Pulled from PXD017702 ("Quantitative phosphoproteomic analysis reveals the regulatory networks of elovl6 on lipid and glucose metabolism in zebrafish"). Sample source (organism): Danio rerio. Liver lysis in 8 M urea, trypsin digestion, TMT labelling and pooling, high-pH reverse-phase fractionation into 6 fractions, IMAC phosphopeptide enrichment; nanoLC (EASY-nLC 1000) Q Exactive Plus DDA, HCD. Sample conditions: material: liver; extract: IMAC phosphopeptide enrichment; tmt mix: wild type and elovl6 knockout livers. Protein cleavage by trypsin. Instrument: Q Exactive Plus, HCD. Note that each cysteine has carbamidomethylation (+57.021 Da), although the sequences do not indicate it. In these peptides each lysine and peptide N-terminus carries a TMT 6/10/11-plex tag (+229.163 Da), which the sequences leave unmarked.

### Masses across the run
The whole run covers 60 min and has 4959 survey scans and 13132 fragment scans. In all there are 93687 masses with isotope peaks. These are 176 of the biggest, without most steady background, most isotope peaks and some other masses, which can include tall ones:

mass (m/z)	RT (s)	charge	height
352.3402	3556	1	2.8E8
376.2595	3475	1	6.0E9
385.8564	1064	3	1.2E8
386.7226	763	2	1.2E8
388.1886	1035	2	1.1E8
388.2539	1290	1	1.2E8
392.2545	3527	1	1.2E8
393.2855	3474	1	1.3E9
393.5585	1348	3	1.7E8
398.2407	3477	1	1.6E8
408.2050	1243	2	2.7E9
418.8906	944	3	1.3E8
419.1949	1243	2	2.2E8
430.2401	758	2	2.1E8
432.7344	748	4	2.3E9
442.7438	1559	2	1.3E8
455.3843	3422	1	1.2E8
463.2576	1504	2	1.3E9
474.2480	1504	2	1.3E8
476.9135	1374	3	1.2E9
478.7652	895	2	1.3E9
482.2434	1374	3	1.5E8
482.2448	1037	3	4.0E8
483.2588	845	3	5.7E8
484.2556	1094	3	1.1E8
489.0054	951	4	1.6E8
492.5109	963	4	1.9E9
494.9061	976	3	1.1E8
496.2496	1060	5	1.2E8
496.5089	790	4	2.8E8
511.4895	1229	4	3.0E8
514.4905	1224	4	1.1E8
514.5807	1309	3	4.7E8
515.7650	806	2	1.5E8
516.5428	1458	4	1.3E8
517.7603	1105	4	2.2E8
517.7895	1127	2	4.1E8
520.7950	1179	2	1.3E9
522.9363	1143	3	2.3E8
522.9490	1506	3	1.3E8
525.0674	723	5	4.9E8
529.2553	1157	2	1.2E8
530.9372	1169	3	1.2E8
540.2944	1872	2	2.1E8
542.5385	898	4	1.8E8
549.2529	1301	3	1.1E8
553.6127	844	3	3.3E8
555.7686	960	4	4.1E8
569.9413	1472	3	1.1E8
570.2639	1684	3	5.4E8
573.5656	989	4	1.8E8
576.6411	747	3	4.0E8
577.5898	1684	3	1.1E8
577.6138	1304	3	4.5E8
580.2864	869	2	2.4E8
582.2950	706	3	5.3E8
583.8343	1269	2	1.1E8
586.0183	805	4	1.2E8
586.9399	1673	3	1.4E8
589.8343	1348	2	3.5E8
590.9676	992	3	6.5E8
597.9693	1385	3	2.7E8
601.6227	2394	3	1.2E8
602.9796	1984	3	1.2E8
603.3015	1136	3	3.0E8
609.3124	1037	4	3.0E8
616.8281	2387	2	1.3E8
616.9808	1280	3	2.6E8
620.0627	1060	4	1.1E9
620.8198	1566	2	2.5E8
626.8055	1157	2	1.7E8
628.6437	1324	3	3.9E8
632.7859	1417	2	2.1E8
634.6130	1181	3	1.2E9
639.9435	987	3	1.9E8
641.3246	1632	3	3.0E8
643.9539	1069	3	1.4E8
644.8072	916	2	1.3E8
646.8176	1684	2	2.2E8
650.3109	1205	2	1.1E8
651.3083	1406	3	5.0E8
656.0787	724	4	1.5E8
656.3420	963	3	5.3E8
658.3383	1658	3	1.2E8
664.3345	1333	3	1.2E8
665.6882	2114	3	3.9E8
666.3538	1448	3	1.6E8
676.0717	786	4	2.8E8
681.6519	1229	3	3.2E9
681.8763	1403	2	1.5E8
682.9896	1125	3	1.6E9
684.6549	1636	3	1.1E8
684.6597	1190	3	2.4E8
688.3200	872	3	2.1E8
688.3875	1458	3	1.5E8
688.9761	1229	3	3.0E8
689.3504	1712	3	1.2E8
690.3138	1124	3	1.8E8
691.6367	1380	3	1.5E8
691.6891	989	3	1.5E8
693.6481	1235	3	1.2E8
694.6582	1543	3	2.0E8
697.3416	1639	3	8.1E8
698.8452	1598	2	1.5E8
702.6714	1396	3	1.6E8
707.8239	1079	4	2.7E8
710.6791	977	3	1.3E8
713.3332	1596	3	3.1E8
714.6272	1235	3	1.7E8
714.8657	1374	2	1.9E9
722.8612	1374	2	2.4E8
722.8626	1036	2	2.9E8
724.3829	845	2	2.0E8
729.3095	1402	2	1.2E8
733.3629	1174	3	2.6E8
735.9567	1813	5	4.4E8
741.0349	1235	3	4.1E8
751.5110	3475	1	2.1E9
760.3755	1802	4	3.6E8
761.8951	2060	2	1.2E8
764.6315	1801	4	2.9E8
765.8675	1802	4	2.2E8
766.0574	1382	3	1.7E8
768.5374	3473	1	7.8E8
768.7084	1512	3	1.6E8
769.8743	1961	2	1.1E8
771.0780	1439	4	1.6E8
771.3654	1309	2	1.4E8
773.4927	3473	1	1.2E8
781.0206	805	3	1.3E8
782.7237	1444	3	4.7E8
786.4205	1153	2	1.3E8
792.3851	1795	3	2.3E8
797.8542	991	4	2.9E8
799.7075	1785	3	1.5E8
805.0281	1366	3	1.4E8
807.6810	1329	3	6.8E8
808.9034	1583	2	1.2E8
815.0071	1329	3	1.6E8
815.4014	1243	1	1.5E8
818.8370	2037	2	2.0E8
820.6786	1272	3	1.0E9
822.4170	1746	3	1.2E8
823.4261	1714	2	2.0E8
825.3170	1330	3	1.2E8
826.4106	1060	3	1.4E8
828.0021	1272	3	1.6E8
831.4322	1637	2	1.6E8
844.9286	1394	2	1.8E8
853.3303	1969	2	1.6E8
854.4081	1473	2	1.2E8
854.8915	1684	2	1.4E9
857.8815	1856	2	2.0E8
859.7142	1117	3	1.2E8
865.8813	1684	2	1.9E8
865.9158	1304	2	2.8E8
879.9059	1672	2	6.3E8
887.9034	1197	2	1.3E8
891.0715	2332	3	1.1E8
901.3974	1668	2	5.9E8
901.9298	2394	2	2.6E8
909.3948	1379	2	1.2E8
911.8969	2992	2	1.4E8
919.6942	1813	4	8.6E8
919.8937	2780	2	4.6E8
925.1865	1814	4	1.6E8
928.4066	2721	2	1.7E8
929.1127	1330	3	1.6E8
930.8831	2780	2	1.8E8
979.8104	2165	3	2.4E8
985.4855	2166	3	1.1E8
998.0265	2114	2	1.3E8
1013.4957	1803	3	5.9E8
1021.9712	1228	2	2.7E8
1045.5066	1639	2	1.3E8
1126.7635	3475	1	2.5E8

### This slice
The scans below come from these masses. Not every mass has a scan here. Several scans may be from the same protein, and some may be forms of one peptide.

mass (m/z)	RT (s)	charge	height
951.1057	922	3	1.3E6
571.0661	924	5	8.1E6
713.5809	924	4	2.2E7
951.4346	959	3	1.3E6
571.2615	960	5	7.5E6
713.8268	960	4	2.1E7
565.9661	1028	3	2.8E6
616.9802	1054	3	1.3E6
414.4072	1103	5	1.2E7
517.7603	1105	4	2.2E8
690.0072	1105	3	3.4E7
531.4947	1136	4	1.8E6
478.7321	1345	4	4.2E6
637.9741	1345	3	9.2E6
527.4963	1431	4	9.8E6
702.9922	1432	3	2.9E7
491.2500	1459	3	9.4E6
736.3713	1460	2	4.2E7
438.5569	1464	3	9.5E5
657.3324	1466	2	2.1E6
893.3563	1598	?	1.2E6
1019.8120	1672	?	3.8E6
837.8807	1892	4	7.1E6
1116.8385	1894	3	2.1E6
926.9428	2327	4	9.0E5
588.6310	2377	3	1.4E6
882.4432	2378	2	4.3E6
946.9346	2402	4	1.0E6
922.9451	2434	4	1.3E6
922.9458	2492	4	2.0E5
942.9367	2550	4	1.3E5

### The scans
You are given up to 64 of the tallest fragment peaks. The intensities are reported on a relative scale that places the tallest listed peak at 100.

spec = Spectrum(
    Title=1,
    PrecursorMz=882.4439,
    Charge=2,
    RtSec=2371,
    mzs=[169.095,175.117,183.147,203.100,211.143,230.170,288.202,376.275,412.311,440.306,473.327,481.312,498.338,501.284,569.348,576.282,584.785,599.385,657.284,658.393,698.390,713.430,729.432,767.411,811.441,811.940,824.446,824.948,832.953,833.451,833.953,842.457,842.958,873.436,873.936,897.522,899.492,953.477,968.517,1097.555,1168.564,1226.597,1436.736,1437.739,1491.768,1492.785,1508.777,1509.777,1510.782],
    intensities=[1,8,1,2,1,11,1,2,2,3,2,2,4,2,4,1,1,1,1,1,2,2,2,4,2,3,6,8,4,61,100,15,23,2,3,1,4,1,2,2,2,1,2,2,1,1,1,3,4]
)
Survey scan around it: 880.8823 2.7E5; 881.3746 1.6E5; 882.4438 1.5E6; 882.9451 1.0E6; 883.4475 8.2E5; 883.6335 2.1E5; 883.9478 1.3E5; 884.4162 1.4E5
Possible peptides:
  PLEES(+79.97)GENTPLLR: 0.99
Source protein: Major facilitator superfamily domain-containing protein 8 (mfsd8, Q0VA82)
Fragment assignments:
175.117 → y1
288.202 → y2
498.338 → y4
599.385 → y5
713.430 → y6
899.492 → y8
440.306 → b2
569.348 → b3
698.390 → b4
481.312 → y4-NH3
968.517 → y9-H3PO4
1097.555 → y10-H3PO4
1226.597 → y11-H3PO4
767.411 → b5-H3PO4
953.477 → b7-H3PO4
1168.564 → b9-H3PO4
412.311 → a2
833.451 → precursor-H3PO4^2+
873.436 → precursor-H2O^2+
183.147 → PL-CO internal
211.143 → PL internal
230.170 → cleaved tag
833.953 → precursor-H3PO4^2+ isotope
873.936 → precursor-H2O^2+ isotope

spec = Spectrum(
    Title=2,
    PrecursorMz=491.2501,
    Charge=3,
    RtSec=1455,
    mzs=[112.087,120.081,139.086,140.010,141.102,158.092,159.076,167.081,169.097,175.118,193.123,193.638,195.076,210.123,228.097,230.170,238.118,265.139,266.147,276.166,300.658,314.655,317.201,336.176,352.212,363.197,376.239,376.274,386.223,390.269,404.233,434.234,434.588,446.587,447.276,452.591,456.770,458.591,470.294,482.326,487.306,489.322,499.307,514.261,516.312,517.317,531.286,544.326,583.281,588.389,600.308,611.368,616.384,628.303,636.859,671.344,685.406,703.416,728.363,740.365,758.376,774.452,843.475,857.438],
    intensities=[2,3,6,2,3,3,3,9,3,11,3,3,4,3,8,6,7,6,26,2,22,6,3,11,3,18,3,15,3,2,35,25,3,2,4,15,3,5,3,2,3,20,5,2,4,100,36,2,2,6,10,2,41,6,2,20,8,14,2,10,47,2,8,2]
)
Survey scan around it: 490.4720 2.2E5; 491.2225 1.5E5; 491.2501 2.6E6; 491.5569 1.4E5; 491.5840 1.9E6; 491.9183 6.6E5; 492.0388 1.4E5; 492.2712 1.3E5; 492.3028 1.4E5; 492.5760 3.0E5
Possible peptides:
  SSLVSAS(+79.97)PASTR: 0.99
Source protein: Uncharacterized protein si:dkey-157l19.2 (si:dkey-157l19.2, A0A8N7T7K5)
Fragment assignments:
175.118 → y1
276.166 → y2
363.197 → y3
434.234 → y4
531.286 → y5
266.147 → y5^2+
317.201 → b1
404.233 → b2
517.317 → b3
616.384 → b4
703.416 → b5
774.452 → b6
158.092 → y1-NH3
514.261 → y5-NH3
600.308 → y6-H3PO4
300.658 → y6-H3PO4^2+
671.344 → y7-H3PO4
336.176 → y7-H3PO4^2+
758.376 → y8-H3PO4
857.438 → y9-H3PO4
386.223 → b2-H2O
499.307 → b3-H2O
685.406 → b5-H2O
843.475 → b7-H3PO4
376.239 → a2
489.322 → a3
588.389 → a4
458.591 → precursor-H3PO4^3+
141.102 → PA-CO internal
159.076 → SA internal
169.097 → PA internal
112.087 → imm R-NH3
230.170 → cleaved tag

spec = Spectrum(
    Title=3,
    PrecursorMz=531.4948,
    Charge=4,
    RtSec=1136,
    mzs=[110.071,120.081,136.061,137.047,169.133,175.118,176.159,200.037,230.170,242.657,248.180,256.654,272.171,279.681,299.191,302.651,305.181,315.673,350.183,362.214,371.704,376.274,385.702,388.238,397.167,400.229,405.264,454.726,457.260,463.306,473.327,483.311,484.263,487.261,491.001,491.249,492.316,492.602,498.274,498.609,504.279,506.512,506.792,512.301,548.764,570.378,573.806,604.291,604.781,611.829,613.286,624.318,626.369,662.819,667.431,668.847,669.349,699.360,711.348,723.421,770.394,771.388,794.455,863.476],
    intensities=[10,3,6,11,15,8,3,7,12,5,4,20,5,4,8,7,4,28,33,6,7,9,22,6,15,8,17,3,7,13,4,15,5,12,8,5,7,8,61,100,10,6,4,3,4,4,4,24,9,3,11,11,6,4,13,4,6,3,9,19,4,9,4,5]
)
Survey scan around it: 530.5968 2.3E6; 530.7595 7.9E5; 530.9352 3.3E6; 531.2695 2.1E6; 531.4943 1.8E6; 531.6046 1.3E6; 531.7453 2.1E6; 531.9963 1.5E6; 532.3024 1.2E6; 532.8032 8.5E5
Possible peptides:
  SAS(+79.97)M(+15.99)PVETSHFHSPQR: 0.85
  S(+79.97)ASM(+15.99)PVETSHFHSPQR: 0.15
Too few site-determining ions to place the modification firmly.
Source protein: Inactive rhomboid protein 1 (rhbdf1, Q6GMF8)
Fragment assignments (top candidate):
175.118 → y1
400.229 → y3
487.261 → y4
624.318 → y5
771.388 → y6
454.726 → y7^2+
548.764 → y9^2+
613.286 → y10^2+
662.819 → y11^2+
711.348 → y12^2+
388.238 → b2
457.260 → b3-H3PO4
604.291 → b4-H3PO4
110.071 → imm H
120.081 → imm F
230.170 → cleaved tag

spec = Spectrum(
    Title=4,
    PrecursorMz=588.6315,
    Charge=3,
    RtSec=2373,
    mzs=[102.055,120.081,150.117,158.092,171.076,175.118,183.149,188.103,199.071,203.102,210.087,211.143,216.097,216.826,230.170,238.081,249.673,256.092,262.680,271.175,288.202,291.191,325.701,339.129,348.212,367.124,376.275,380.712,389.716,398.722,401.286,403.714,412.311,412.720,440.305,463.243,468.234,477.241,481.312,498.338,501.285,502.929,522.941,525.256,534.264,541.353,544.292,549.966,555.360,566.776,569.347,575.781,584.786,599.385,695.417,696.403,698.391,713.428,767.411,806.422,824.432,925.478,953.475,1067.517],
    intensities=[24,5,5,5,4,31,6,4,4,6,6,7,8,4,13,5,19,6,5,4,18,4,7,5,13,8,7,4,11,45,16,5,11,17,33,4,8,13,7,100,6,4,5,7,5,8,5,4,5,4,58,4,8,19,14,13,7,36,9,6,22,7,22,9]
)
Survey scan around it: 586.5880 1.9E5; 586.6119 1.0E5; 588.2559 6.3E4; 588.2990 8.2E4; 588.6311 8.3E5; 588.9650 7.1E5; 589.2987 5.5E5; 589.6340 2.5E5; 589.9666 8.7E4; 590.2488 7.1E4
Same neutral mass as scan 1, at another charge and at about the same time. Recurring here: that scan's b2, b3, b4, y1, y2, y4, y5 and y6.
Possible peptides:
  PLEES(+79.97)GENTPLLR: 0.99
Source protein: Major facilitator superfamily domain-containing protein 8 (mfsd8, Q0VA82)
Fragment assignments:
175.118 → y1
288.202 → y2
401.286 → y3
498.338 → y4
249.673 → y4^2+
599.385 → y5
713.428 → y6
440.305 → b2
569.347 → b3
698.391 → b4
158.092 → y1-NH3
271.175 → y2-NH3
481.312 → y4-NH3
291.191 → y5-H2O^2+
695.417 → y6-H2O
696.403 → y6-NH3
348.212 → y6-H2O^2+
767.411 → b5-H3PO4
824.432 → b6-H3PO4
953.475 → b7-H3PO4
1067.517 → b8-H3PO4
412.311 → a2
541.353 → a3
183.149 → PL-CO internal
188.103 → NT-CO internal
211.143 → PL internal
216.097 → NT internal
102.055 → imm E
230.170 → cleaved tag

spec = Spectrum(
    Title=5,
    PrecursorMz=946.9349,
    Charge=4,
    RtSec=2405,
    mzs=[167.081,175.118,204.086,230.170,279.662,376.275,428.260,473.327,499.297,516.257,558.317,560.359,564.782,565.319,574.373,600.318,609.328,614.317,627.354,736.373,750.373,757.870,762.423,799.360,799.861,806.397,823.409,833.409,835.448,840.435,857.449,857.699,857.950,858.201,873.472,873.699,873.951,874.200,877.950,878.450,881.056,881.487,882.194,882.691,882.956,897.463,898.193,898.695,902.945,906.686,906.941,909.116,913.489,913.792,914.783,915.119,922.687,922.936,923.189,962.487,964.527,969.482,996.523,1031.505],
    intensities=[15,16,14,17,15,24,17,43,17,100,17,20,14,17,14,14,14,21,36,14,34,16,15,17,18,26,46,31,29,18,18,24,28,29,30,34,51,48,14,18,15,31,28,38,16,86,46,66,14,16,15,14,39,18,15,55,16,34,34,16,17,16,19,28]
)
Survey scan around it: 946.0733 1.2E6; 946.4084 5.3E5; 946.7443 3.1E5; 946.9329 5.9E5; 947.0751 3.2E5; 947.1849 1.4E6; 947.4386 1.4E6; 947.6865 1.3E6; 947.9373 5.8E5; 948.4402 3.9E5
Possible peptides:
  RGDSYGPS(+79.97)PVSGGAPS(+79.97)PPLM(+15.99)IEGPGRPPS(+79.97)APVGR: 0.75
  RGDS(+79.97)YGPSPVSGGAPS(+79.97)PPLM(+15.99)IEGPGRPPS(+79.97)APVGR: 0.10
Too few site-determining ions to place the modification firmly.
Source protein: Transport and Golgi organization protein 1 homolog (mia3, F1R5N2)
Fragment assignments (top candidate):
175.118 → y1
428.260 → y4
499.297 → y5
558.317 → b3
279.662 → b3^2+
962.487 → b7
799.360 → b14^2+
762.423 → y8-H3PO4
913.489 → y18-H3PO4^2+
1031.505 → b8-H3PO4
516.257 → b8-H3PO4^2+
564.782 → b9-H3PO4^2+
614.317 → b10-H3PO4^2+
750.373 → b14-H3PO4^2+
230.170 → cleaved tag
799.861 → b14^2+ isotope

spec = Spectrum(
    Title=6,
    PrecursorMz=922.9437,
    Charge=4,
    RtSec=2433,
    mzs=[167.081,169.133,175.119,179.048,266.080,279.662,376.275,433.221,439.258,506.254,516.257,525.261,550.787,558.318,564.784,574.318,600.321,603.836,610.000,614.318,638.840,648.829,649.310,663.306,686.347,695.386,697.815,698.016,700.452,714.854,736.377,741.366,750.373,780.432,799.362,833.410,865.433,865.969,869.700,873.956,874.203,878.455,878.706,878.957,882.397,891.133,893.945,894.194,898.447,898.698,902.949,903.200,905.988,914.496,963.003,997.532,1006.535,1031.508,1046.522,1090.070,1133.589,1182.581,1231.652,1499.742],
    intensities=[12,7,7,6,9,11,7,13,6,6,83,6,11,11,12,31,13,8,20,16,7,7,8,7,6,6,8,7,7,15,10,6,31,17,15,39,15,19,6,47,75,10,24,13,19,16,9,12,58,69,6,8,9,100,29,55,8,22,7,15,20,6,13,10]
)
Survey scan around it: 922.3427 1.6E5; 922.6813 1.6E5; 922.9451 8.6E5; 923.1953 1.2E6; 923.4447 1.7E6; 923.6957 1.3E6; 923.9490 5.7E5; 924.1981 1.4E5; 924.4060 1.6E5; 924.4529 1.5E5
Possible peptides:
  RGDSYGPS(+79.97)PVSGGAPS(+79.97)PPLMIEGPGRPPSAPVGR: 0.90
Source protein: Transport and Golgi organization protein 1 homolog (mia3, F1R5N2)
Fragment assignments:
175.119 → y1
780.432 → y8
574.318 → y12^2+
638.840 → y13^2+
695.386 → y14^2+
865.969 → y17^2+
914.496 → y18^2+
610.000 → y18^3+
1046.522 → y20^2+
698.016 → y20^3+
1182.581 → y24^2+
558.318 → b3
279.662 → b3^2+
865.433 → b6
433.221 → b6^2+
663.306 → b10^2+
799.362 → b14^2+
905.988 → y18-NH3^2+
997.532 → y20-H3PO4^2+
1090.070 → y23-H3PO4^2+
1133.589 → y24-H3PO4^2+
1231.652 → y26-H3PO4^2+
1031.508 → b8-H3PO4
516.257 → b8-H3PO4^2+
564.784 → b9-H3PO4^2+
614.318 → b10-H3PO4^2+
697.815 → b11-H2O^2+
686.347 → b12-H3PO4^2+
714.854 → b13-H3PO4^2+
1499.742 → b14-H3PO4
750.373 → b14-H3PO4^2+
882.397 → b16-H3PO4^2+
898.447 → precursor-H3PO4^4+
898.698 → precursor-H3PO4^4+ isotope

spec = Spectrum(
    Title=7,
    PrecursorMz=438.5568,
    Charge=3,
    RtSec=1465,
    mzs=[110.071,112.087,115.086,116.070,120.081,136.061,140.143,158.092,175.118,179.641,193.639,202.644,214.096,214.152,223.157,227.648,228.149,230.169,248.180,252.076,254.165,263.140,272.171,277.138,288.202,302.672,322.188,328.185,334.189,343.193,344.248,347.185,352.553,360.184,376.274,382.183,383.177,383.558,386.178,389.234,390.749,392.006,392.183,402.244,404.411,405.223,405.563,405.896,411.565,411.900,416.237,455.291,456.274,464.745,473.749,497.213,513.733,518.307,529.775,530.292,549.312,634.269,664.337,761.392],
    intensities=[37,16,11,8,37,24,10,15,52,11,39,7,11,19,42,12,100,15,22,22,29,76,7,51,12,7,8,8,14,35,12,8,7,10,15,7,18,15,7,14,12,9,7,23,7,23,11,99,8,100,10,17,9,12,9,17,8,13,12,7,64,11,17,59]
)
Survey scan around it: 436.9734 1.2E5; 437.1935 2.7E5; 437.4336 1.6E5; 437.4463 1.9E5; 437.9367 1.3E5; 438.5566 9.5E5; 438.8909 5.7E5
Possible peptides:
  RS(+79.97)PDFNLR: 0.99
Source protein: Decapping and exoribonuclease protein (dxo, A0AC58J4G4)
Fragment assignments:
175.118 → y1
288.202 → y2
402.244 → y3
549.312 → y4
664.337 → y5
761.392 → y6
193.639 → b1^2+
277.138 → b2^2+
383.177 → b4^2+
513.733 → b6^2+
158.092 → y1-NH3
455.291 → b2-H3PO4
228.149 → b2-H3PO4^2+
334.189 → b4-H3PO4^2+
464.745 → b6-H3PO4^2+
405.896 → precursor-H3PO4^3+
112.087 → imm R-NH3
120.081 → imm F
230.169 → cleaved tag

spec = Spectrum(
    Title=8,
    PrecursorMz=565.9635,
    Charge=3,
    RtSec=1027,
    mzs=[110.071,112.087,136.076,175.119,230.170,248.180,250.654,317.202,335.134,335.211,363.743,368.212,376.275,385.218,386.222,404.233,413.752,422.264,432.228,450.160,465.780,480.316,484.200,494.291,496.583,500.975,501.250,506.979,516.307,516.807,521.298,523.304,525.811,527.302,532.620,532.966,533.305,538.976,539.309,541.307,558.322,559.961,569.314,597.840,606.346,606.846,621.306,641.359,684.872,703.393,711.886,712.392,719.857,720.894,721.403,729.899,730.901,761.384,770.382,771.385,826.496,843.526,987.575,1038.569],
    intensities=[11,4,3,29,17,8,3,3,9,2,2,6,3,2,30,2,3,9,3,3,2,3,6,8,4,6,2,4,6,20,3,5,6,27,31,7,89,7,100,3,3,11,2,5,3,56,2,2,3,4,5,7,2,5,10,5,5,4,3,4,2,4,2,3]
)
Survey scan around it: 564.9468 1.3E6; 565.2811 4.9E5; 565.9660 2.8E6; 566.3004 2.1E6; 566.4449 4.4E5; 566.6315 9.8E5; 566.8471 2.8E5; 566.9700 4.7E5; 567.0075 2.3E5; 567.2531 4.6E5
Possible peptides:
  SS(+79.97)PQGSPVKDR: 0.99
Source protein: Tubulin-specific chaperone cofactor E-like protein (tbcelb, A0AC58JMH5)
Fragment assignments:
175.119 → y1
843.526 → y5
422.264 → y5^2+
465.780 → y6^2+
987.575 → y7
494.291 → y7^2+
558.322 → y8^2+
606.846 → y9^2+
317.202 → b1
484.200 → b2
761.384 → b10^2+
826.496 → y5-NH3
413.752 → y5-NH3^2+
597.840 → y9-H2O^2+
641.359 → y10-H3PO4^2+
386.222 → b2-H3PO4
712.392 → b10-H3PO4^2+
533.305 → precursor-H3PO4^3+
559.961 → precursor-H2O^3+
112.087 → imm R-NH3
230.170 → cleaved tag

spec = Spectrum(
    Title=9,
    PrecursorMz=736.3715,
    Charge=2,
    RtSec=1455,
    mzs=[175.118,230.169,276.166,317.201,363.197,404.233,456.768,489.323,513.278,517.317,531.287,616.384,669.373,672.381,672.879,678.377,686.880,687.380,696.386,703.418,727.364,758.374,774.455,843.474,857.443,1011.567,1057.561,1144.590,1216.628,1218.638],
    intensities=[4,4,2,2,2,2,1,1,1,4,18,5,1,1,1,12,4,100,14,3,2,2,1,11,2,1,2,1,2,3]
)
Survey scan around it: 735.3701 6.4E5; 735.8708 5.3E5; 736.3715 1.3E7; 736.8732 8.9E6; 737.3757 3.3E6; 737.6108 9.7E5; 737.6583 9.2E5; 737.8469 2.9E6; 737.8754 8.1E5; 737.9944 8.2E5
The same neutral mass as scan 2, at another charge and at about the same time. Shared peaks include scan 2's b3, b4, b5, b6, y1, y2, y3 and y5.
Possible peptides:
  SSLVSAS(+79.97)PASTR: 0.99
Source protein: Uncharacterized protein si:dkey-157l19.2 (si:dkey-157l19.2, A0A8N7T7K5)
Fragment assignments:
175.118 → y1
276.166 → y2
363.197 → y3
531.287 → y5
317.201 → b1
404.233 → b2
517.317 → b3
616.384 → b4
703.418 → b5
774.455 → b6
513.278 → y5-H2O
758.374 → y8-H3PO4
857.443 → y9-H3PO4
1057.561 → y11-H3PO4
843.474 → b7-H3PO4
1011.567 → b9-H3PO4
489.323 → a3
687.380 → precursor-H3PO4^2+
727.364 → precursor-H2O^2+
230.169 → cleaved tag

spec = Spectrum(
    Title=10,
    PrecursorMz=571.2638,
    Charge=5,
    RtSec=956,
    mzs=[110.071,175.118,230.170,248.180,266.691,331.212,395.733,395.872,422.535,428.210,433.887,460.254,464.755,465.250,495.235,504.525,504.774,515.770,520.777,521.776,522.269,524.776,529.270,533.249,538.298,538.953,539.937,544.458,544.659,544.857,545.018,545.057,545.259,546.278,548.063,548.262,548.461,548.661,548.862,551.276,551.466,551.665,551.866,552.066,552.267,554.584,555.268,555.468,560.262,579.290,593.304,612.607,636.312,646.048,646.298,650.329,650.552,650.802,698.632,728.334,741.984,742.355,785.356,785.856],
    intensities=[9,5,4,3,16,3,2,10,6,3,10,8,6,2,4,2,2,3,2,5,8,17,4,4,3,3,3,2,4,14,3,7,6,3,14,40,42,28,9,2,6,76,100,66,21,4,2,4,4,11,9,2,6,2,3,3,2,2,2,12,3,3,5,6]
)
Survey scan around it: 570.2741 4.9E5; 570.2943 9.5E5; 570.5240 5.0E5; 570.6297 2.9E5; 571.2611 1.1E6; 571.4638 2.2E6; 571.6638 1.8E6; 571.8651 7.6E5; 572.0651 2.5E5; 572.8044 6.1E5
Possible peptides:
  LRAENDN(+0.98)NNS(+79.97)DNHEEEEKR: 0.40
  LRAENDNN(+0.98)NS(+79.97)DNHEEEEKR: 0.30
  LRAENDNNN(+0.98)S(+79.97)DNHEEEEKR: 0.10
  LRAEN(+0.98)DNNNS(+79.97)DNHEEEEKR: 0.10
Source protein: Ribosome biogenesis protein BRX1 homolog (bxdc2, A0A0R4IBJ2)
Fragment assignments (top candidate):
175.118 → y1
266.691 → y2^2+
331.212 → y3^2+
395.733 → y4^2+
460.254 → y5^2+
524.776 → y6^2+
593.304 → y7^2+
395.872 → y7^3+
650.329 → y8^2+
433.887 → y8^3+
464.755 → b6^2+
522.269 → b7^2+
579.290 → b8^2+
636.312 → b9^2+
515.770 → y6-H2O^2+
742.355 → y10-H3PO4^2+
728.334 → b11-H3PO4^2+
785.356 → b12-H3PO4^2+
551.665 → precursor-H3PO4^5+
110.071 → imm H
230.170 → cleaved tag
551.866 → precursor-H3PO4^5+ isotope
552.066 → precursor-H3PO4^5+ 2nd isotope
552.267 → precursor-H3PO4^5+ 3rd isotope
785.856 → b12-H3PO4^2+ isotope

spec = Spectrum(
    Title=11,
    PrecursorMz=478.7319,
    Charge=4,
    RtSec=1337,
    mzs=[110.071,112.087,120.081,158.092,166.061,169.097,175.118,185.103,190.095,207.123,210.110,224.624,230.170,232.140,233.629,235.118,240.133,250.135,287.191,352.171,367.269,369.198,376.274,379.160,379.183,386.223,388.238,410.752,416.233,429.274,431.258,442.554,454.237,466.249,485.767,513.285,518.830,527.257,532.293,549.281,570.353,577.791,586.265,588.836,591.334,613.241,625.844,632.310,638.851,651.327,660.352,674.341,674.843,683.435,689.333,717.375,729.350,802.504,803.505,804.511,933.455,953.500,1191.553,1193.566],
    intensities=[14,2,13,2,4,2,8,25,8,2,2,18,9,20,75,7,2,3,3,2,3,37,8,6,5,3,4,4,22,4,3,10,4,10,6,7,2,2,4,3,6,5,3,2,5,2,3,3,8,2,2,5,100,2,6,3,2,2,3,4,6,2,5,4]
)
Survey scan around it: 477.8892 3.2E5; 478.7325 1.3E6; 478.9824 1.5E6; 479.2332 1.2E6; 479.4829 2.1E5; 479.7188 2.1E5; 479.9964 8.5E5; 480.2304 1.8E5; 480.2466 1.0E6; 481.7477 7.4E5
Possible peptides:
  GEPFGPRPPS(+79.97)DPHGR: 0.99
Source protein: Transport and Golgi organization protein 1 homolog (mia3, F1R5N2)
Fragment assignments:
175.118 → y1
232.140 → y2
369.198 → y3
185.103 → y3^2+
466.249 → y4
233.629 → y4^2+
287.191 → b1
416.233 → b2
513.285 → b3
660.352 → b4
717.375 → b5
485.767 → b7^2+
158.092 → y1-NH3
352.171 → y3-NH3
549.281 → y10-H3PO4^2+
577.791 → y11-H3PO4^2+
651.327 → y12-H3PO4^2+
953.500 → b7-NH3
674.843 → b11-H3PO4^2+
388.238 → a2
454.237 → precursor-H3PO4^4+
207.123 → PH-CO internal
235.118 → PH internal
110.071 → imm H
112.087 → imm R-NH3
120.081 → imm F
230.170 → cleaved tag

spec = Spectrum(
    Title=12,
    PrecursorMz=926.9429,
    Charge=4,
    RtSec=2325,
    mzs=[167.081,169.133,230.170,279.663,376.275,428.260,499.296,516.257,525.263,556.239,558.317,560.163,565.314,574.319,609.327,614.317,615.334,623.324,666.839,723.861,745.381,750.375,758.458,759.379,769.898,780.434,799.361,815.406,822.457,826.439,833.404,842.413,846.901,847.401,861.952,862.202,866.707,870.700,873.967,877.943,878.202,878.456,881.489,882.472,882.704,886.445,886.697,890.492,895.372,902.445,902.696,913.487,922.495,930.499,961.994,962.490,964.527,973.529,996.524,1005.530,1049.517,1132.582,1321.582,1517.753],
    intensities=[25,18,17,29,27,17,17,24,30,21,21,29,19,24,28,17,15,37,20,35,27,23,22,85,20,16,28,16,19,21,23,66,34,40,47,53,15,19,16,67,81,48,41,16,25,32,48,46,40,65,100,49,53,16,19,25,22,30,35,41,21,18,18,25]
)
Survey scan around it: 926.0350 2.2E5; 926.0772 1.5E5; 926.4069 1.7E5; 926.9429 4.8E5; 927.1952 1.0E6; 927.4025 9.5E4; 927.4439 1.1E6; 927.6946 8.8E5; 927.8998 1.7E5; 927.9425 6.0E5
Possible peptides:
  RGDSYGPSPVSGGAPS(+79.97)PPLM(+15.99)IEGPGRPPS(+79.97)APVGR: 0.60
  RGDSYGPSPVS(+79.97)GGAPS(+79.97)PPLM(+15.99)IEGPGRPPSAPVGR: 0.25
Too few site-determining ions to place the modification firmly.
Source protein: Transport and Golgi organization protein 1 homolog (mia3, F1R5N2)
Fragment assignments (top candidate):
428.260 → y4
499.296 → y5
558.317 → b3
279.663 → b3^2+
962.490 → b7
1049.517 → b8
525.263 → b8^2+
623.324 → b10^2+
666.839 → b11^2+
723.861 → b13^2+
1517.753 → b14
759.379 → b14^2+
565.314 → y12-H3PO4^2+
913.487 → y18-H3PO4^2+
516.257 → b8-H2O^2+
614.317 → b10-H2O^2+
750.375 → b14-H2O^2+
842.413 → b16-H3PO4^2+
902.445 → precursor-H3PO4^4+
230.170 → cleaved tag
902.696 → precursor-H3PO4^4+ isotope

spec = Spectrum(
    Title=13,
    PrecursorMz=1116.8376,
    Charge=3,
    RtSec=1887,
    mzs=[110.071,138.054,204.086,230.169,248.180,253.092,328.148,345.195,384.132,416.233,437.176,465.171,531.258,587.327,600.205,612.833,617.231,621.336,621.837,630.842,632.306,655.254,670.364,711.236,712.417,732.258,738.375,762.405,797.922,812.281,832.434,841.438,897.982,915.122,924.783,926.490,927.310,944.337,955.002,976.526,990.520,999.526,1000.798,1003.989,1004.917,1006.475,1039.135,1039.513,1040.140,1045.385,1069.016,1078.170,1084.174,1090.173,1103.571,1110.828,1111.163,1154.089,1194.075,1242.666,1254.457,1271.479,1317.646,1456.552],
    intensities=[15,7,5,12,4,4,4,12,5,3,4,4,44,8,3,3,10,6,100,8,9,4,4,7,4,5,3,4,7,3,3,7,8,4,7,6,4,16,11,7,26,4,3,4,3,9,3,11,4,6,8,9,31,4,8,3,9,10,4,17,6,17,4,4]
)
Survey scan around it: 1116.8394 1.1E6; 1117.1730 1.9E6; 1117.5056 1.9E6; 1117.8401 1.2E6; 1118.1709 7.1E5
Possible peptides:
  DADTPSKS(+79.97)PPSASLGGAPETPDDHMDTN: 0.98
Source protein: Ubiquitin carboxyl-terminal hydrolase 4 (usp4, E7EZD6)
Fragment assignments:
617.231 → y5
732.258 → y6
944.337 → y8
1045.385 → y9
1271.479 → y11
1456.552 → y14
345.195 → b1
416.233 → b2
531.258 → b3
632.306 → b4
587.327 → b7^2+
1003.989 → b16^2+
1039.513 → b17^2+
600.205 → y5-NH3
927.310 → y8-NH3
1254.457 → y11-NH3
1242.666 → b8-H3PO4
621.837 → b8-H3PO4^2+
670.364 → b9-H3PO4^2+
762.405 → b11-H3PO4^2+
797.922 → b12-H3PO4^2+
841.438 → b13-H3PO4^2+
897.982 → b14-H3PO4^2+
926.490 → b15-H3PO4^2+
955.002 → b16-H3PO4^2+
990.520 → b17-H3PO4^2+
1103.571 → b19-H3PO4^2+
1154.089 → b20-H3PO4^2+
1194.075 → b20-H2O^2+
1317.646 → b23-H3PO4^2+
1084.174 → precursor-H3PO4^3+
1110.828 → precursor-H2O^3+
1111.163 → precursor-NH3^3+
253.092 → DH internal
328.148 → PET internal
384.132 → DHM internal
465.171 → PDDH internal
655.254 → PETPDD internal
711.236 → PDDHMD internal
110.071 → imm H
230.169 → cleaved tag

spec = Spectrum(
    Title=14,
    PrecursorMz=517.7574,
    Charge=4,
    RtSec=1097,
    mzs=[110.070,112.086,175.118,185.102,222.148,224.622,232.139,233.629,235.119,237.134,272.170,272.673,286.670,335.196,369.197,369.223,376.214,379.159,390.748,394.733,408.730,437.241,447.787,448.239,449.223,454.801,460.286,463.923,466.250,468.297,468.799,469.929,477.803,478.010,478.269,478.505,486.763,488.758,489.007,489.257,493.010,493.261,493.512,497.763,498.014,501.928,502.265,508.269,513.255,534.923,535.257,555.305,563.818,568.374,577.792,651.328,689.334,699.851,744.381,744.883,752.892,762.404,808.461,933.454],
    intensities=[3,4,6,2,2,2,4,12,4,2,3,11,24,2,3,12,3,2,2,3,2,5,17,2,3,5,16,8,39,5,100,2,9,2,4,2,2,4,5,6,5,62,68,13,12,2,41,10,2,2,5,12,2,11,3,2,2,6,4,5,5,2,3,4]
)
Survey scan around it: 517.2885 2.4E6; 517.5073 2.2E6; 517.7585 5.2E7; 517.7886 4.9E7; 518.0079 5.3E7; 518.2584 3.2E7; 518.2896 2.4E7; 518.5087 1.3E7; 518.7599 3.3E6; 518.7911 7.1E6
Relative to scan 11, the neutral mass is about 156.10 Da heavier. Recurring here: scan 11's y1, y2, y3, y3^2+, y4 and y4^2+. Moved by the same mass, divided by the ion's charge: scan 11's b7^2+ to 563.818 (b8^2+ here).
Possible peptides:
  RGEPFGPRPPS(+79.97)DPHGR: 0.99
Source protein: Transport and Golgi organization protein 1 homolog (mia3, F1R5N2)
Fragment assignments:
175.118 → y1
232.139 → y2
369.197 → y3
185.102 → y3^2+
466.250 → y4
233.629 → y4^2+
222.148 → b2^2+
286.670 → b3^2+
335.196 → b4^2+
408.730 → b5^2+
437.241 → b6^2+
563.818 → b8^2+
376.214 → b8^3+
534.923 → b12^3+
448.239 → y4-H2O
449.223 → y4-NH3
577.792 → y11-H3PO4^2+
651.328 → y12-H3PO4^2+
699.851 → y13-H3PO4^2+
555.305 → b3-NH3
752.892 → b12-H3PO4^2+
493.261 → precursor-H3PO4^4+
513.255 → precursor-H2O^4+
110.070 → imm H
112.086 → imm R-NH3
493.512 → precursor-H3PO4^4+ isotope

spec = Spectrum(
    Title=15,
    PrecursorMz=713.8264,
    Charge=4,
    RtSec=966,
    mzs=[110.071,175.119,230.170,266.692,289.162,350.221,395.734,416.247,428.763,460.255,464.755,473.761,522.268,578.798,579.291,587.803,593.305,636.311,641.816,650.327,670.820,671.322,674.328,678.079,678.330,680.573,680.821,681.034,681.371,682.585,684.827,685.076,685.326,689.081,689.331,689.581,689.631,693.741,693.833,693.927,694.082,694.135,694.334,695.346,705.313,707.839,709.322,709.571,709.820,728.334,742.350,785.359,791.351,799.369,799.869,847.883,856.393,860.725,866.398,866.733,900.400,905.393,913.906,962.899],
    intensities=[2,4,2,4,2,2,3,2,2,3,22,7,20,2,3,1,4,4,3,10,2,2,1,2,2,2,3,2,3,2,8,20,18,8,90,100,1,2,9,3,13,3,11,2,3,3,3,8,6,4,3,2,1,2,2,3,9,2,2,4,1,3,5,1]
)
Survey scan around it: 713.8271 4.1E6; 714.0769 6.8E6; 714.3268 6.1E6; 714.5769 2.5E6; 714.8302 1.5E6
Possible peptides:
  LRAENDN(+0.98)NNS(+79.97)DNHEEEEKR: 0.90
Source protein: Ribosome biogenesis protein BRX1 homolog (bxdc2, A0A0R4IBJ2)
Fragment assignments:
175.119 → y1
266.692 → y2^2+
395.734 → y4^2+
460.255 → y5^2+
593.305 → y7^2+
650.327 → y8^2+
707.839 → y9^2+
962.899 → y13^2+
350.221 → b4^2+
464.755 → b6^2+
522.268 → b7^2+
579.291 → b8^2+
636.311 → b9^2+
641.816 → y8-NH3^2+
742.350 → y10-H3PO4^2+
799.369 → y11-H3PO4^2+
856.393 → y12-H3PO4^2+
913.906 → y13-H3PO4^2+
670.820 → b10-H3PO4^2+
728.334 → b11-H3PO4^2+
785.359 → b12-H3PO4^2+
689.331 → precursor-H3PO4^4+
709.322 → precursor-H2O^4+
709.571 → precursor-NH3^4+
110.071 → imm H
230.170 → cleaved tag
671.322 → b10-H3PO4^2+ isotope
689.581 → precursor-H3PO4^4+ isotope
709.820 → precursor-NH3^4+ isotope
799.869 → y11-H3PO4^2+ isotope

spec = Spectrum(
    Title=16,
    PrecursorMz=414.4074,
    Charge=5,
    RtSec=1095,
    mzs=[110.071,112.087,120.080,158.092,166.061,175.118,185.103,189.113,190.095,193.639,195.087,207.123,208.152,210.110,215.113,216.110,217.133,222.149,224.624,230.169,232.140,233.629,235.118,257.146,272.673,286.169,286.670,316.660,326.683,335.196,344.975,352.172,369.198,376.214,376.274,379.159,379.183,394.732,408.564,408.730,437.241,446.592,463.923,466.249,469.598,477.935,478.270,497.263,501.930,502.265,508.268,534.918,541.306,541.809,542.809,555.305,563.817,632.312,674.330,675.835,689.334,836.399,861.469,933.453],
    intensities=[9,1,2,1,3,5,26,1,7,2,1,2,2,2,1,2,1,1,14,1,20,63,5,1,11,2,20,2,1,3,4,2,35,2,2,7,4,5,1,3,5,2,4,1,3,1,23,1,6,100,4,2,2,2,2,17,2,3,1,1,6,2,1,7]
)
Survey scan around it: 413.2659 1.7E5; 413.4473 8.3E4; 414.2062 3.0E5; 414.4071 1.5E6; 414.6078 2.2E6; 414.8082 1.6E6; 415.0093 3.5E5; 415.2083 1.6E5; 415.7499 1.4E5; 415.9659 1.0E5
Same neutral mass as scan 14, at another charge and at about the same time. Shared peaks include scan 14's b8^3+, b12^3+, y1, y2, y3, y3^2+, y4 and y4^2+.
Possible peptides:
  RGEPFGPRPPS(+79.97)DPHGR: 0.99
Source protein: Transport and Golgi organization protein 1 homolog (mia3, F1R5N2)
Fragment assignments:
175.118 → y1
232.140 → y2
369.198 → y3
185.103 → y3^2+
466.249 → y4
233.629 → y4^2+
193.639 → b1^2+
222.149 → b2^2+
286.670 → b3^2+
335.196 → b4^2+
408.730 → b5^2+
437.241 → b6^2+
563.817 → b8^2+
376.214 → b8^3+
408.564 → b9^3+
534.918 → b12^3+
158.092 → y1-NH3
215.113 → y2-NH3
352.172 → y3-NH3
555.305 → b3-NH3
326.683 → b4-NH3^2+
195.087 → HG internal
207.123 → PH-CO internal
235.118 → PH internal
110.071 → imm H
112.087 → imm R-NH3
120.080 → imm F
230.169 → cleaved tag

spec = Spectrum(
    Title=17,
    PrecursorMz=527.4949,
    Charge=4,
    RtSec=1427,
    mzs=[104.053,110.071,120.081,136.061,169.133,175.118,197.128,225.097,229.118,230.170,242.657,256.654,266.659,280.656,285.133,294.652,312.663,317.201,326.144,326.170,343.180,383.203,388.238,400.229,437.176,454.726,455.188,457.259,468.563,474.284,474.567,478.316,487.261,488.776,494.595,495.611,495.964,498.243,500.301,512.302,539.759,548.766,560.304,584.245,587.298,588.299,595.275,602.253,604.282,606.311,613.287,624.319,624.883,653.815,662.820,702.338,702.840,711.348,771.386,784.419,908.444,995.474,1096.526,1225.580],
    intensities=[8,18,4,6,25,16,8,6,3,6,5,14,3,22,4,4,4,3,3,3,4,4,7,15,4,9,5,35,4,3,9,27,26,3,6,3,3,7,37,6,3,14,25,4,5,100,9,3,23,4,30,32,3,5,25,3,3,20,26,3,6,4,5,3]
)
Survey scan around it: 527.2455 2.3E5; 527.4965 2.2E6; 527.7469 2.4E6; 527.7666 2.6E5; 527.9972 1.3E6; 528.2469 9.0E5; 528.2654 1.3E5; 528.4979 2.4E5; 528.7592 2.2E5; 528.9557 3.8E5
Against scan 3, this peptide measures about 16.00 Da lighter. Shared peaks include scan 3's y4, y5, y6, y7^2+, y9^2+, y10^2+, y11^2+ and y12^2+.
Possible peptides:
  SAS(+79.97)MPVETSHFHSPQR: 0.99
Source protein: Inactive rhomboid protein 1 (rhbdf1, Q6GMF8)
Fragment assignments:
175.118 → y1
400.229 → y3
487.261 → y4
624.319 → y5
312.663 → y5^2+
771.386 → y6
908.444 → y7
454.726 → y7^2+
995.474 → y8
498.243 → y8^2+
1096.526 → y9
548.766 → y9^2+
613.287 → y10^2+
662.820 → y11^2+
711.348 → y12^2+
474.567 → y12^3+
317.201 → b1
388.238 → b2
383.203 → y3-NH3
606.311 → y5-H2O
539.759 → y9-H2O^2+
604.282 → y10-H2O^2+
653.815 → y11-H2O^2+
702.338 → y12-H2O^2+
702.840 → y12-NH3^2+
457.259 → b3-H3PO4
588.299 → b4-H3PO4
784.419 → b6-H3PO4
169.133 → PV-CO internal
197.128 → PV internal
225.097 → SH internal
229.118 → VE internal
285.133 → HF internal
326.144 → TSH internal
326.170 → PVE internal
455.188 → ETSH internal
104.053 → imm M
110.071 → imm H
120.081 → imm F
230.170 → cleaved tag

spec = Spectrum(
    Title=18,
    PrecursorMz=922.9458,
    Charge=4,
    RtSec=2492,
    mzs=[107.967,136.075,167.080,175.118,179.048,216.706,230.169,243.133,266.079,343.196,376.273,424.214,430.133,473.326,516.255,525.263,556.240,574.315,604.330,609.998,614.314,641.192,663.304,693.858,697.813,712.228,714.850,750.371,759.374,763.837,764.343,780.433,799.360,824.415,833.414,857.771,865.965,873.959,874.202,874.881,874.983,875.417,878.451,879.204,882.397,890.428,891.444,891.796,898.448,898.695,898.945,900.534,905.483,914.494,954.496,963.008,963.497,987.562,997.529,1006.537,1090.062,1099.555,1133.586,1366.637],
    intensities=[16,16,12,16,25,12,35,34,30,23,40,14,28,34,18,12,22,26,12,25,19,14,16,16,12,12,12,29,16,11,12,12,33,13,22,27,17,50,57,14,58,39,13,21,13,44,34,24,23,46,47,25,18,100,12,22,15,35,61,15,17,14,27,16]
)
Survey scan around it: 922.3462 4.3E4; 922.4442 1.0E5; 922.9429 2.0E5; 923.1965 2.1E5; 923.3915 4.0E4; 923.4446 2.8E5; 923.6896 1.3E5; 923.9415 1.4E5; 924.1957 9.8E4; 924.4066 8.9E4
Possible peptides:
  RGDS(+79.97)YGPSPVSGGAPS(+79.97)PPLMIEGPGRPPSAPVGR: 0.50
  RGDSYGPS(+79.97)PVSGGAPS(+79.97)PPLMIEGPGRPPSAPVGR: 0.40
Too few site-determining ions to place the modification firmly.
Source protein: Transport and Golgi organization protein 1 homolog (mia3, F1R5N2)
Fragment assignments (top candidate):
175.118 → y1
780.433 → y8
574.315 → y12^2+
865.965 → y17^2+
914.494 → y18^2+
609.998 → y18^3+
663.304 → b10^2+
763.837 → b13^2+
799.360 → b14^2+
905.483 → y18-H2O^2+
997.529 → y20-H3PO4^2+
1090.062 → y23-H3PO4^2+
1133.586 → y24-H3PO4^2+
424.214 → b6-H3PO4^2+
516.255 → b8-H3PO4^2+
556.240 → b8-H2O^2+
614.314 → b10-H3PO4^2+
697.813 → b11-H2O^2+
714.850 → b13-H3PO4^2+
750.371 → b14-H3PO4^2+
882.397 → b16-H3PO4^2+
898.448 → precursor-H3PO4^4+
525.263 → PSPVSG internal
136.075 → imm Y
230.169 → cleaved tag
764.343 → b13^2+ isotope
898.695 → precursor-H3PO4^4+ isotope
898.945 → precursor-H3PO4^4+ 2nd isotope

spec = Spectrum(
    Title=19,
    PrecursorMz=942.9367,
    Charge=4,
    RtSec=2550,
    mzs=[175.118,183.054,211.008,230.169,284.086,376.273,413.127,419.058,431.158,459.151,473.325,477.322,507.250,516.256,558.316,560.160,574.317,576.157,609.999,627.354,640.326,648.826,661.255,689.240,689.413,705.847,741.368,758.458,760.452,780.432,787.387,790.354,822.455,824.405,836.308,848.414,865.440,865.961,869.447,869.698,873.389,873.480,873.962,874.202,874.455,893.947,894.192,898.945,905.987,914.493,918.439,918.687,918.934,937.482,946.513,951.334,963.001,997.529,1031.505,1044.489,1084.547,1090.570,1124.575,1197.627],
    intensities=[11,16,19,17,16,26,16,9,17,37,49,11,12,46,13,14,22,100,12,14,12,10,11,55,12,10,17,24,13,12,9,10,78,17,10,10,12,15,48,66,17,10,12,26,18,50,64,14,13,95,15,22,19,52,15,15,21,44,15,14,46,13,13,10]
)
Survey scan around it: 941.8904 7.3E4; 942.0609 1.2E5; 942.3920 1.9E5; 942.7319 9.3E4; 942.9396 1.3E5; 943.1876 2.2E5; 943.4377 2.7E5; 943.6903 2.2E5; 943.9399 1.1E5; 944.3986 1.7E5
Compared with scan 6, this peptide measures about 79.97 Da heavier. Recurring here: scan 6's b3, y1, y8, y12^2+, y17^2+, y18^2+ and y18^3+.
Possible peptides:
  RGDSYGPS(+79.97)PVS(+79.97)GGAPS(+79.97)PPLMIEGPGRPPSAPVGR: 0.90
Source protein: Transport and Golgi organization protein 1 homolog (mia3, F1R5N2)
Fragment assignments:
175.118 → y1
780.432 → y8
574.317 → y12^2+
865.961 → y17^2+
914.493 → y18^2+
609.999 → y18^3+
558.316 → b3
905.987 → y18-NH3^2+
997.529 → y20-H3PO4^2+
1031.505 → b8-H3PO4
516.256 → b8-H3PO4^2+
790.354 → b14-H3PO4^2+
918.439 → precursor-H3PO4^4+
230.169 → cleaved tag
918.687 → precursor-H3PO4^4+ isotope
918.934 → precursor-H3PO4^4+ 2nd isotope

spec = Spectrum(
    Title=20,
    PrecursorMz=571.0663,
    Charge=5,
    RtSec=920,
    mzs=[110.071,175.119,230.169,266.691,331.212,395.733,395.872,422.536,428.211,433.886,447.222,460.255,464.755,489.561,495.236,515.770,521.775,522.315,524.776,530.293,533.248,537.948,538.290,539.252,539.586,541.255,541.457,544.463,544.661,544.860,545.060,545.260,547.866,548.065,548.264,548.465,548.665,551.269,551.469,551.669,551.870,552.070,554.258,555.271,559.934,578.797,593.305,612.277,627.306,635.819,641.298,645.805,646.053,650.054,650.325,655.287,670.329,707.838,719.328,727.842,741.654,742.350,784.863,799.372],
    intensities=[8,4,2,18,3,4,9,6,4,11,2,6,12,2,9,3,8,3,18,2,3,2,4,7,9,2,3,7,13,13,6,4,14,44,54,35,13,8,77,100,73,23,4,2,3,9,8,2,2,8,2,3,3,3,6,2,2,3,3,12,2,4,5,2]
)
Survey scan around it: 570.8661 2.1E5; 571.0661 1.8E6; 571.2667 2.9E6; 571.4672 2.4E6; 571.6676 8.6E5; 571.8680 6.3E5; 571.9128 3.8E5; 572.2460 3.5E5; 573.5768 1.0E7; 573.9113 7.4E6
Relative to scan 15, this peptide measures about 0.98 Da lighter. The peaks in common include scan 15's b6^2+, y1, y2^2+, y4^2+, y5^2+, y7^2+, y8^2+ and y9^2+. Shifted by that mass, divided by the ion's charge: that scan's b7^2+ to 521.775, b8^2+ to 578.797, b9^2+ to 635.819.
Possible peptides:
  LRAENDNNNS(+79.97)DNHEEEEKR: 0.99
Source protein: Ribosome biogenesis protein BRX1 homolog (bxdc2, A0A0R4IBJ2)
Fragment assignments:
175.119 → y1
266.691 → y2^2+
331.212 → y3^2+
395.733 → y4^2+
460.255 → y5^2+
524.776 → y6^2+
593.305 → y7^2+
395.872 → y7^3+
650.325 → y8^2+
433.886 → y8^3+
707.838 → y9^2+
464.755 → b6^2+
521.775 → b7^2+
578.797 → b8^2+
635.819 → b9^2+
515.770 → y6-H2O^2+
742.350 → y10-H3PO4^2+
799.372 → y11-H3PO4^2+
627.306 → b9-NH3^2+
670.329 → b10-H3PO4^2+
727.842 → b11-H3PO4^2+
784.863 → b12-H3PO4^2+
551.469 → precursor-H3PO4^5+
110.071 → imm H
230.169 → cleaved tag
551.669 → precursor-H3PO4^5+ isotope
551.870 → precursor-H3PO4^5+ 2nd isotope
552.070 → precursor-H3PO4^5+ 3rd isotope

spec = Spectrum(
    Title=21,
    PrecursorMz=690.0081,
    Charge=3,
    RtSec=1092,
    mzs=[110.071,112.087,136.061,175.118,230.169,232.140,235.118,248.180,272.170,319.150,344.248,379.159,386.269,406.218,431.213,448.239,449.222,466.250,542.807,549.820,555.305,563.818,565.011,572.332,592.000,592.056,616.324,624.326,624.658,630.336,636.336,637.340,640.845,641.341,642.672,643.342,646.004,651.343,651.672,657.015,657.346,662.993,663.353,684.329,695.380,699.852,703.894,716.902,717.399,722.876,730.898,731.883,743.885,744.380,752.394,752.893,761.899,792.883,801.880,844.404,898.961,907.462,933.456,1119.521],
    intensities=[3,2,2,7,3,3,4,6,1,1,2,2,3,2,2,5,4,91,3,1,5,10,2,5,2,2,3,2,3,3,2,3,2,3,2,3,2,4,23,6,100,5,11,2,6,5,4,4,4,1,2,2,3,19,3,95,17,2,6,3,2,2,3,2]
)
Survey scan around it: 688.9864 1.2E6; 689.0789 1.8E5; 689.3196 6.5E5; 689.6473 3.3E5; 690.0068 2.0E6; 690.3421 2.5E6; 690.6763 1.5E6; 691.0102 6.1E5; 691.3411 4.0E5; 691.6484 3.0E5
Same neutral mass as scan 16, at another charge and at about the same time. Recurring here: scan 16's b8^2+, y1, y2 and y4.
Possible peptides:
  RGEPFGPRPPS(+79.97)DPHGR: 0.90
Source protein: Transport and Golgi organization protein 1 homolog (mia3, F1R5N2)
Fragment assignments:
175.118 → y1
232.140 → y2
466.250 → y4
386.269 → b1
572.332 → b3
563.818 → b8^2+
801.880 → b12^2+
448.239 → y4-H2O
449.222 → y4-NH3
844.404 → y8-H3PO4
699.852 → y13-H3PO4^2+
555.305 → b3-NH3
695.380 → b11-H3PO4^2+
752.893 → b12-H3PO4^2+
792.883 → b12-H2O^2+
657.346 → precursor-H3PO4^3+
684.329 → precursor-NH3^3+
235.118 → PH internal
110.071 → imm H
112.087 → imm R-NH3
230.169 → cleaved tag

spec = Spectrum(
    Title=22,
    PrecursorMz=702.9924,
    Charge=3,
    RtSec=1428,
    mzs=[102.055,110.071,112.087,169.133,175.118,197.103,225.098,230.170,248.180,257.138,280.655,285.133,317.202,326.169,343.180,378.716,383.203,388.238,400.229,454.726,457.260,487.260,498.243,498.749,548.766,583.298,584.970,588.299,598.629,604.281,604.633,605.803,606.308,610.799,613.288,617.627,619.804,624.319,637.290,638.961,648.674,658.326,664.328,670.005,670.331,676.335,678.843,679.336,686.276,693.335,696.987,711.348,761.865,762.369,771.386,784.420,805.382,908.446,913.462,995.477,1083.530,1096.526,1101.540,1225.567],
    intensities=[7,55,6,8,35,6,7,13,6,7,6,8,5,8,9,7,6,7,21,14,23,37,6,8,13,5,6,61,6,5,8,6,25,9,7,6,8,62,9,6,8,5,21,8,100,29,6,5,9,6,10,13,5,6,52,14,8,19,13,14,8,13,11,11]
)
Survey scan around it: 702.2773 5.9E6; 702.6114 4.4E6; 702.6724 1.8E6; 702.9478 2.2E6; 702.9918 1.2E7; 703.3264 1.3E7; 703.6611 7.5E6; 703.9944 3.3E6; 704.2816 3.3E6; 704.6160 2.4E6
The same neutral mass as scan 17, at another charge and at about the same time. Shared peaks include scan 17's y7, y7^2+, y8, y8^2+, y9, y9^2+, y10^2+ and y12^2+.
Possible peptides:
  SAS(+79.97)MPVETSHFHSPQR: 0.99
Source protein: Inactive rhomboid protein 1 (rhbdf1, Q6GMF8)
Fragment assignments:
175.118 → y1
400.229 → y3
487.260 → y4
624.319 → y5
771.386 → y6
908.446 → y7
454.726 → y7^2+
995.477 → y8
498.243 → y8^2+
1096.526 → y9
548.766 → y9^2+
1225.567 → y10
613.288 → y10^2+
711.348 → y12^2+
317.202 → b1
388.238 → b2
686.276 → b4
383.203 → y3-NH3
606.308 → y5-H2O
604.281 → y10-H2O^2+
457.260 → b3-H3PO4
588.299 → b4-H3PO4
784.420 → b6-H3PO4
913.462 → b7-H3PO4
1101.540 → b9-H3PO4
619.804 → b10-H3PO4^2+
693.335 → b11-H3PO4^2+
761.865 → b12-H3PO4^2+
805.382 → b13-H3PO4^2+
670.331 → precursor-H3PO4^3+
696.987 → precursor-H2O^3+
197.103 → SH-CO internal
225.098 → SH internal
257.138 → HF-CO internal
285.133 → HF internal
326.169 → PVE internal
102.055 → imm E
110.071 → imm H
112.087 → imm R-NH3
230.170 → cleaved tag
762.369 → b12-H3PO4^2+ isotope

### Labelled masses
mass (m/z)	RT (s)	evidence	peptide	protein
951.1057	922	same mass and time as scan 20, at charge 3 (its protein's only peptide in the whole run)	LRAENDNNNS(+79.97)DNHEEEEKR	bxdc2 (rests on one peptide)
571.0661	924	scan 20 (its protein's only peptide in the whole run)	LRAENDNNNS(+79.97)DNHEEEEKR	bxdc2 (rests on one peptide)
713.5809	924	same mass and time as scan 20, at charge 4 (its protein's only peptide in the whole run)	LRAENDNNNS(+79.97)DNHEEEEKR	bxdc2 (rests on one peptide)
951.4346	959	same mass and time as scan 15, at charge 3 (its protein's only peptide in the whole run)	LRAENDN(+0.98)NNS(+79.97)DNHEEEEKR	bxdc2 (rests on one peptide)
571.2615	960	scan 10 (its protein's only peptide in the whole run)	LRAENDN(+0.98)NNS(+79.97)DNHEEEEKR (uncertain)	bxdc2 (rests on one peptide)
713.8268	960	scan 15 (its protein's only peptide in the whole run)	LRAENDN(+0.98)NNS(+79.97)DNHEEEEKR	bxdc2 (rests on one peptide)
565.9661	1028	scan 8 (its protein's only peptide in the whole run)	SS(+79.97)PQGSPVKDR	tbcelb (rests on one peptide)
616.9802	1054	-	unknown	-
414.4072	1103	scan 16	RGEPFGPRPPS(+79.97)DPHGR	mia3
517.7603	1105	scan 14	RGEPFGPRPPS(+79.97)DPHGR	mia3
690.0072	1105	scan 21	RGEPFGPRPPS(+79.97)DPHGR	mia3
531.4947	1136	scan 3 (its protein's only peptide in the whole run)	SAS(+79.97)M(+15.99)PVETSHFHSPQR (site uncertain)	rhbdf1 (rests on one peptide)
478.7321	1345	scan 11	GEPFGPRPPS(+79.97)DPHGR	mia3
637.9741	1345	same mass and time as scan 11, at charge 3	GEPFGPRPPS(+79.97)DPHGR	mia3
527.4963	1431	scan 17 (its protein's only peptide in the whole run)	SAS(+79.97)MPVETSHFHSPQR	rhbdf1 (rests on one peptide)
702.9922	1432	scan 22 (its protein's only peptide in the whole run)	SAS(+79.97)MPVETSHFHSPQR	rhbdf1 (rests on one peptide)
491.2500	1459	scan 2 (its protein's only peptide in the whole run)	SSLVSAS(+79.97)PASTR	si:dkey-157l19.2 (rests on one peptide)
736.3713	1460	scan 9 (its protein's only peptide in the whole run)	SSLVSAS(+79.97)PASTR	si:dkey-157l19.2 (rests on one peptide)
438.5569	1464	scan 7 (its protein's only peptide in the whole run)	RS(+79.97)PDFNLR	dxo (rests on one peptide)
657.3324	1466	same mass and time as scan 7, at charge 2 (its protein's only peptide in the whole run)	RS(+79.97)PDFNLR	dxo (rests on one peptide)
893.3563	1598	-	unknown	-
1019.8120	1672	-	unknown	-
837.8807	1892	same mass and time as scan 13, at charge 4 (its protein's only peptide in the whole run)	DADTPSKS(+79.97)PPSASLGGAPETPDDHMDTN	usp4 (rests on one peptide)
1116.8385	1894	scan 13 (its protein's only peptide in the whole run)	DADTPSKS(+79.97)PPSASLGGAPETPDDHMDTN	usp4 (rests on one peptide)
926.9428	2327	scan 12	RGDSYGPSPVSGGAPS(+79.97)PPLM(+15.99)IEGPGRPPS(+79.97)APVGR (site uncertain)	mia3
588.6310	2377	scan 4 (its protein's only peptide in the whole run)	PLEES(+79.97)GENTPLLR	mfsd8 (rests on one peptide)
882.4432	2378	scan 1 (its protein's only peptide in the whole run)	PLEES(+79.97)GENTPLLR	mfsd8 (rests on one peptide)
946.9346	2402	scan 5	RGDSYGPS(+79.97)PVSGGAPS(+79.97)PPLM(+15.99)IEGPGRPPS(+79.97)APVGR (site uncertain)	mia3
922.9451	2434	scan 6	RGDSYGPS(+79.97)PVSGGAPS(+79.97)PPLMIEGPGRPPSAPVGR	mia3
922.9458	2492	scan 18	RGDS(+79.97)YGPSPVSGGAPS(+79.97)PPLMIEGPGRPPSAPVGR (site uncertain)	mia3
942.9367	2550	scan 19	RGDSYGPS(+79.97)PVS(+79.97)GGAPS(+79.97)PPLMIEGPGRPPSAPVGR	mia3

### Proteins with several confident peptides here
- Scans 5, 6, 11, 12, 14, 16, 18, 19 and 21: 3 peptides of Transport and Golgi organization protein 1 homolog (mia3, F1R5N2). These scans cover residues 1614-1663 of its 1874 residues.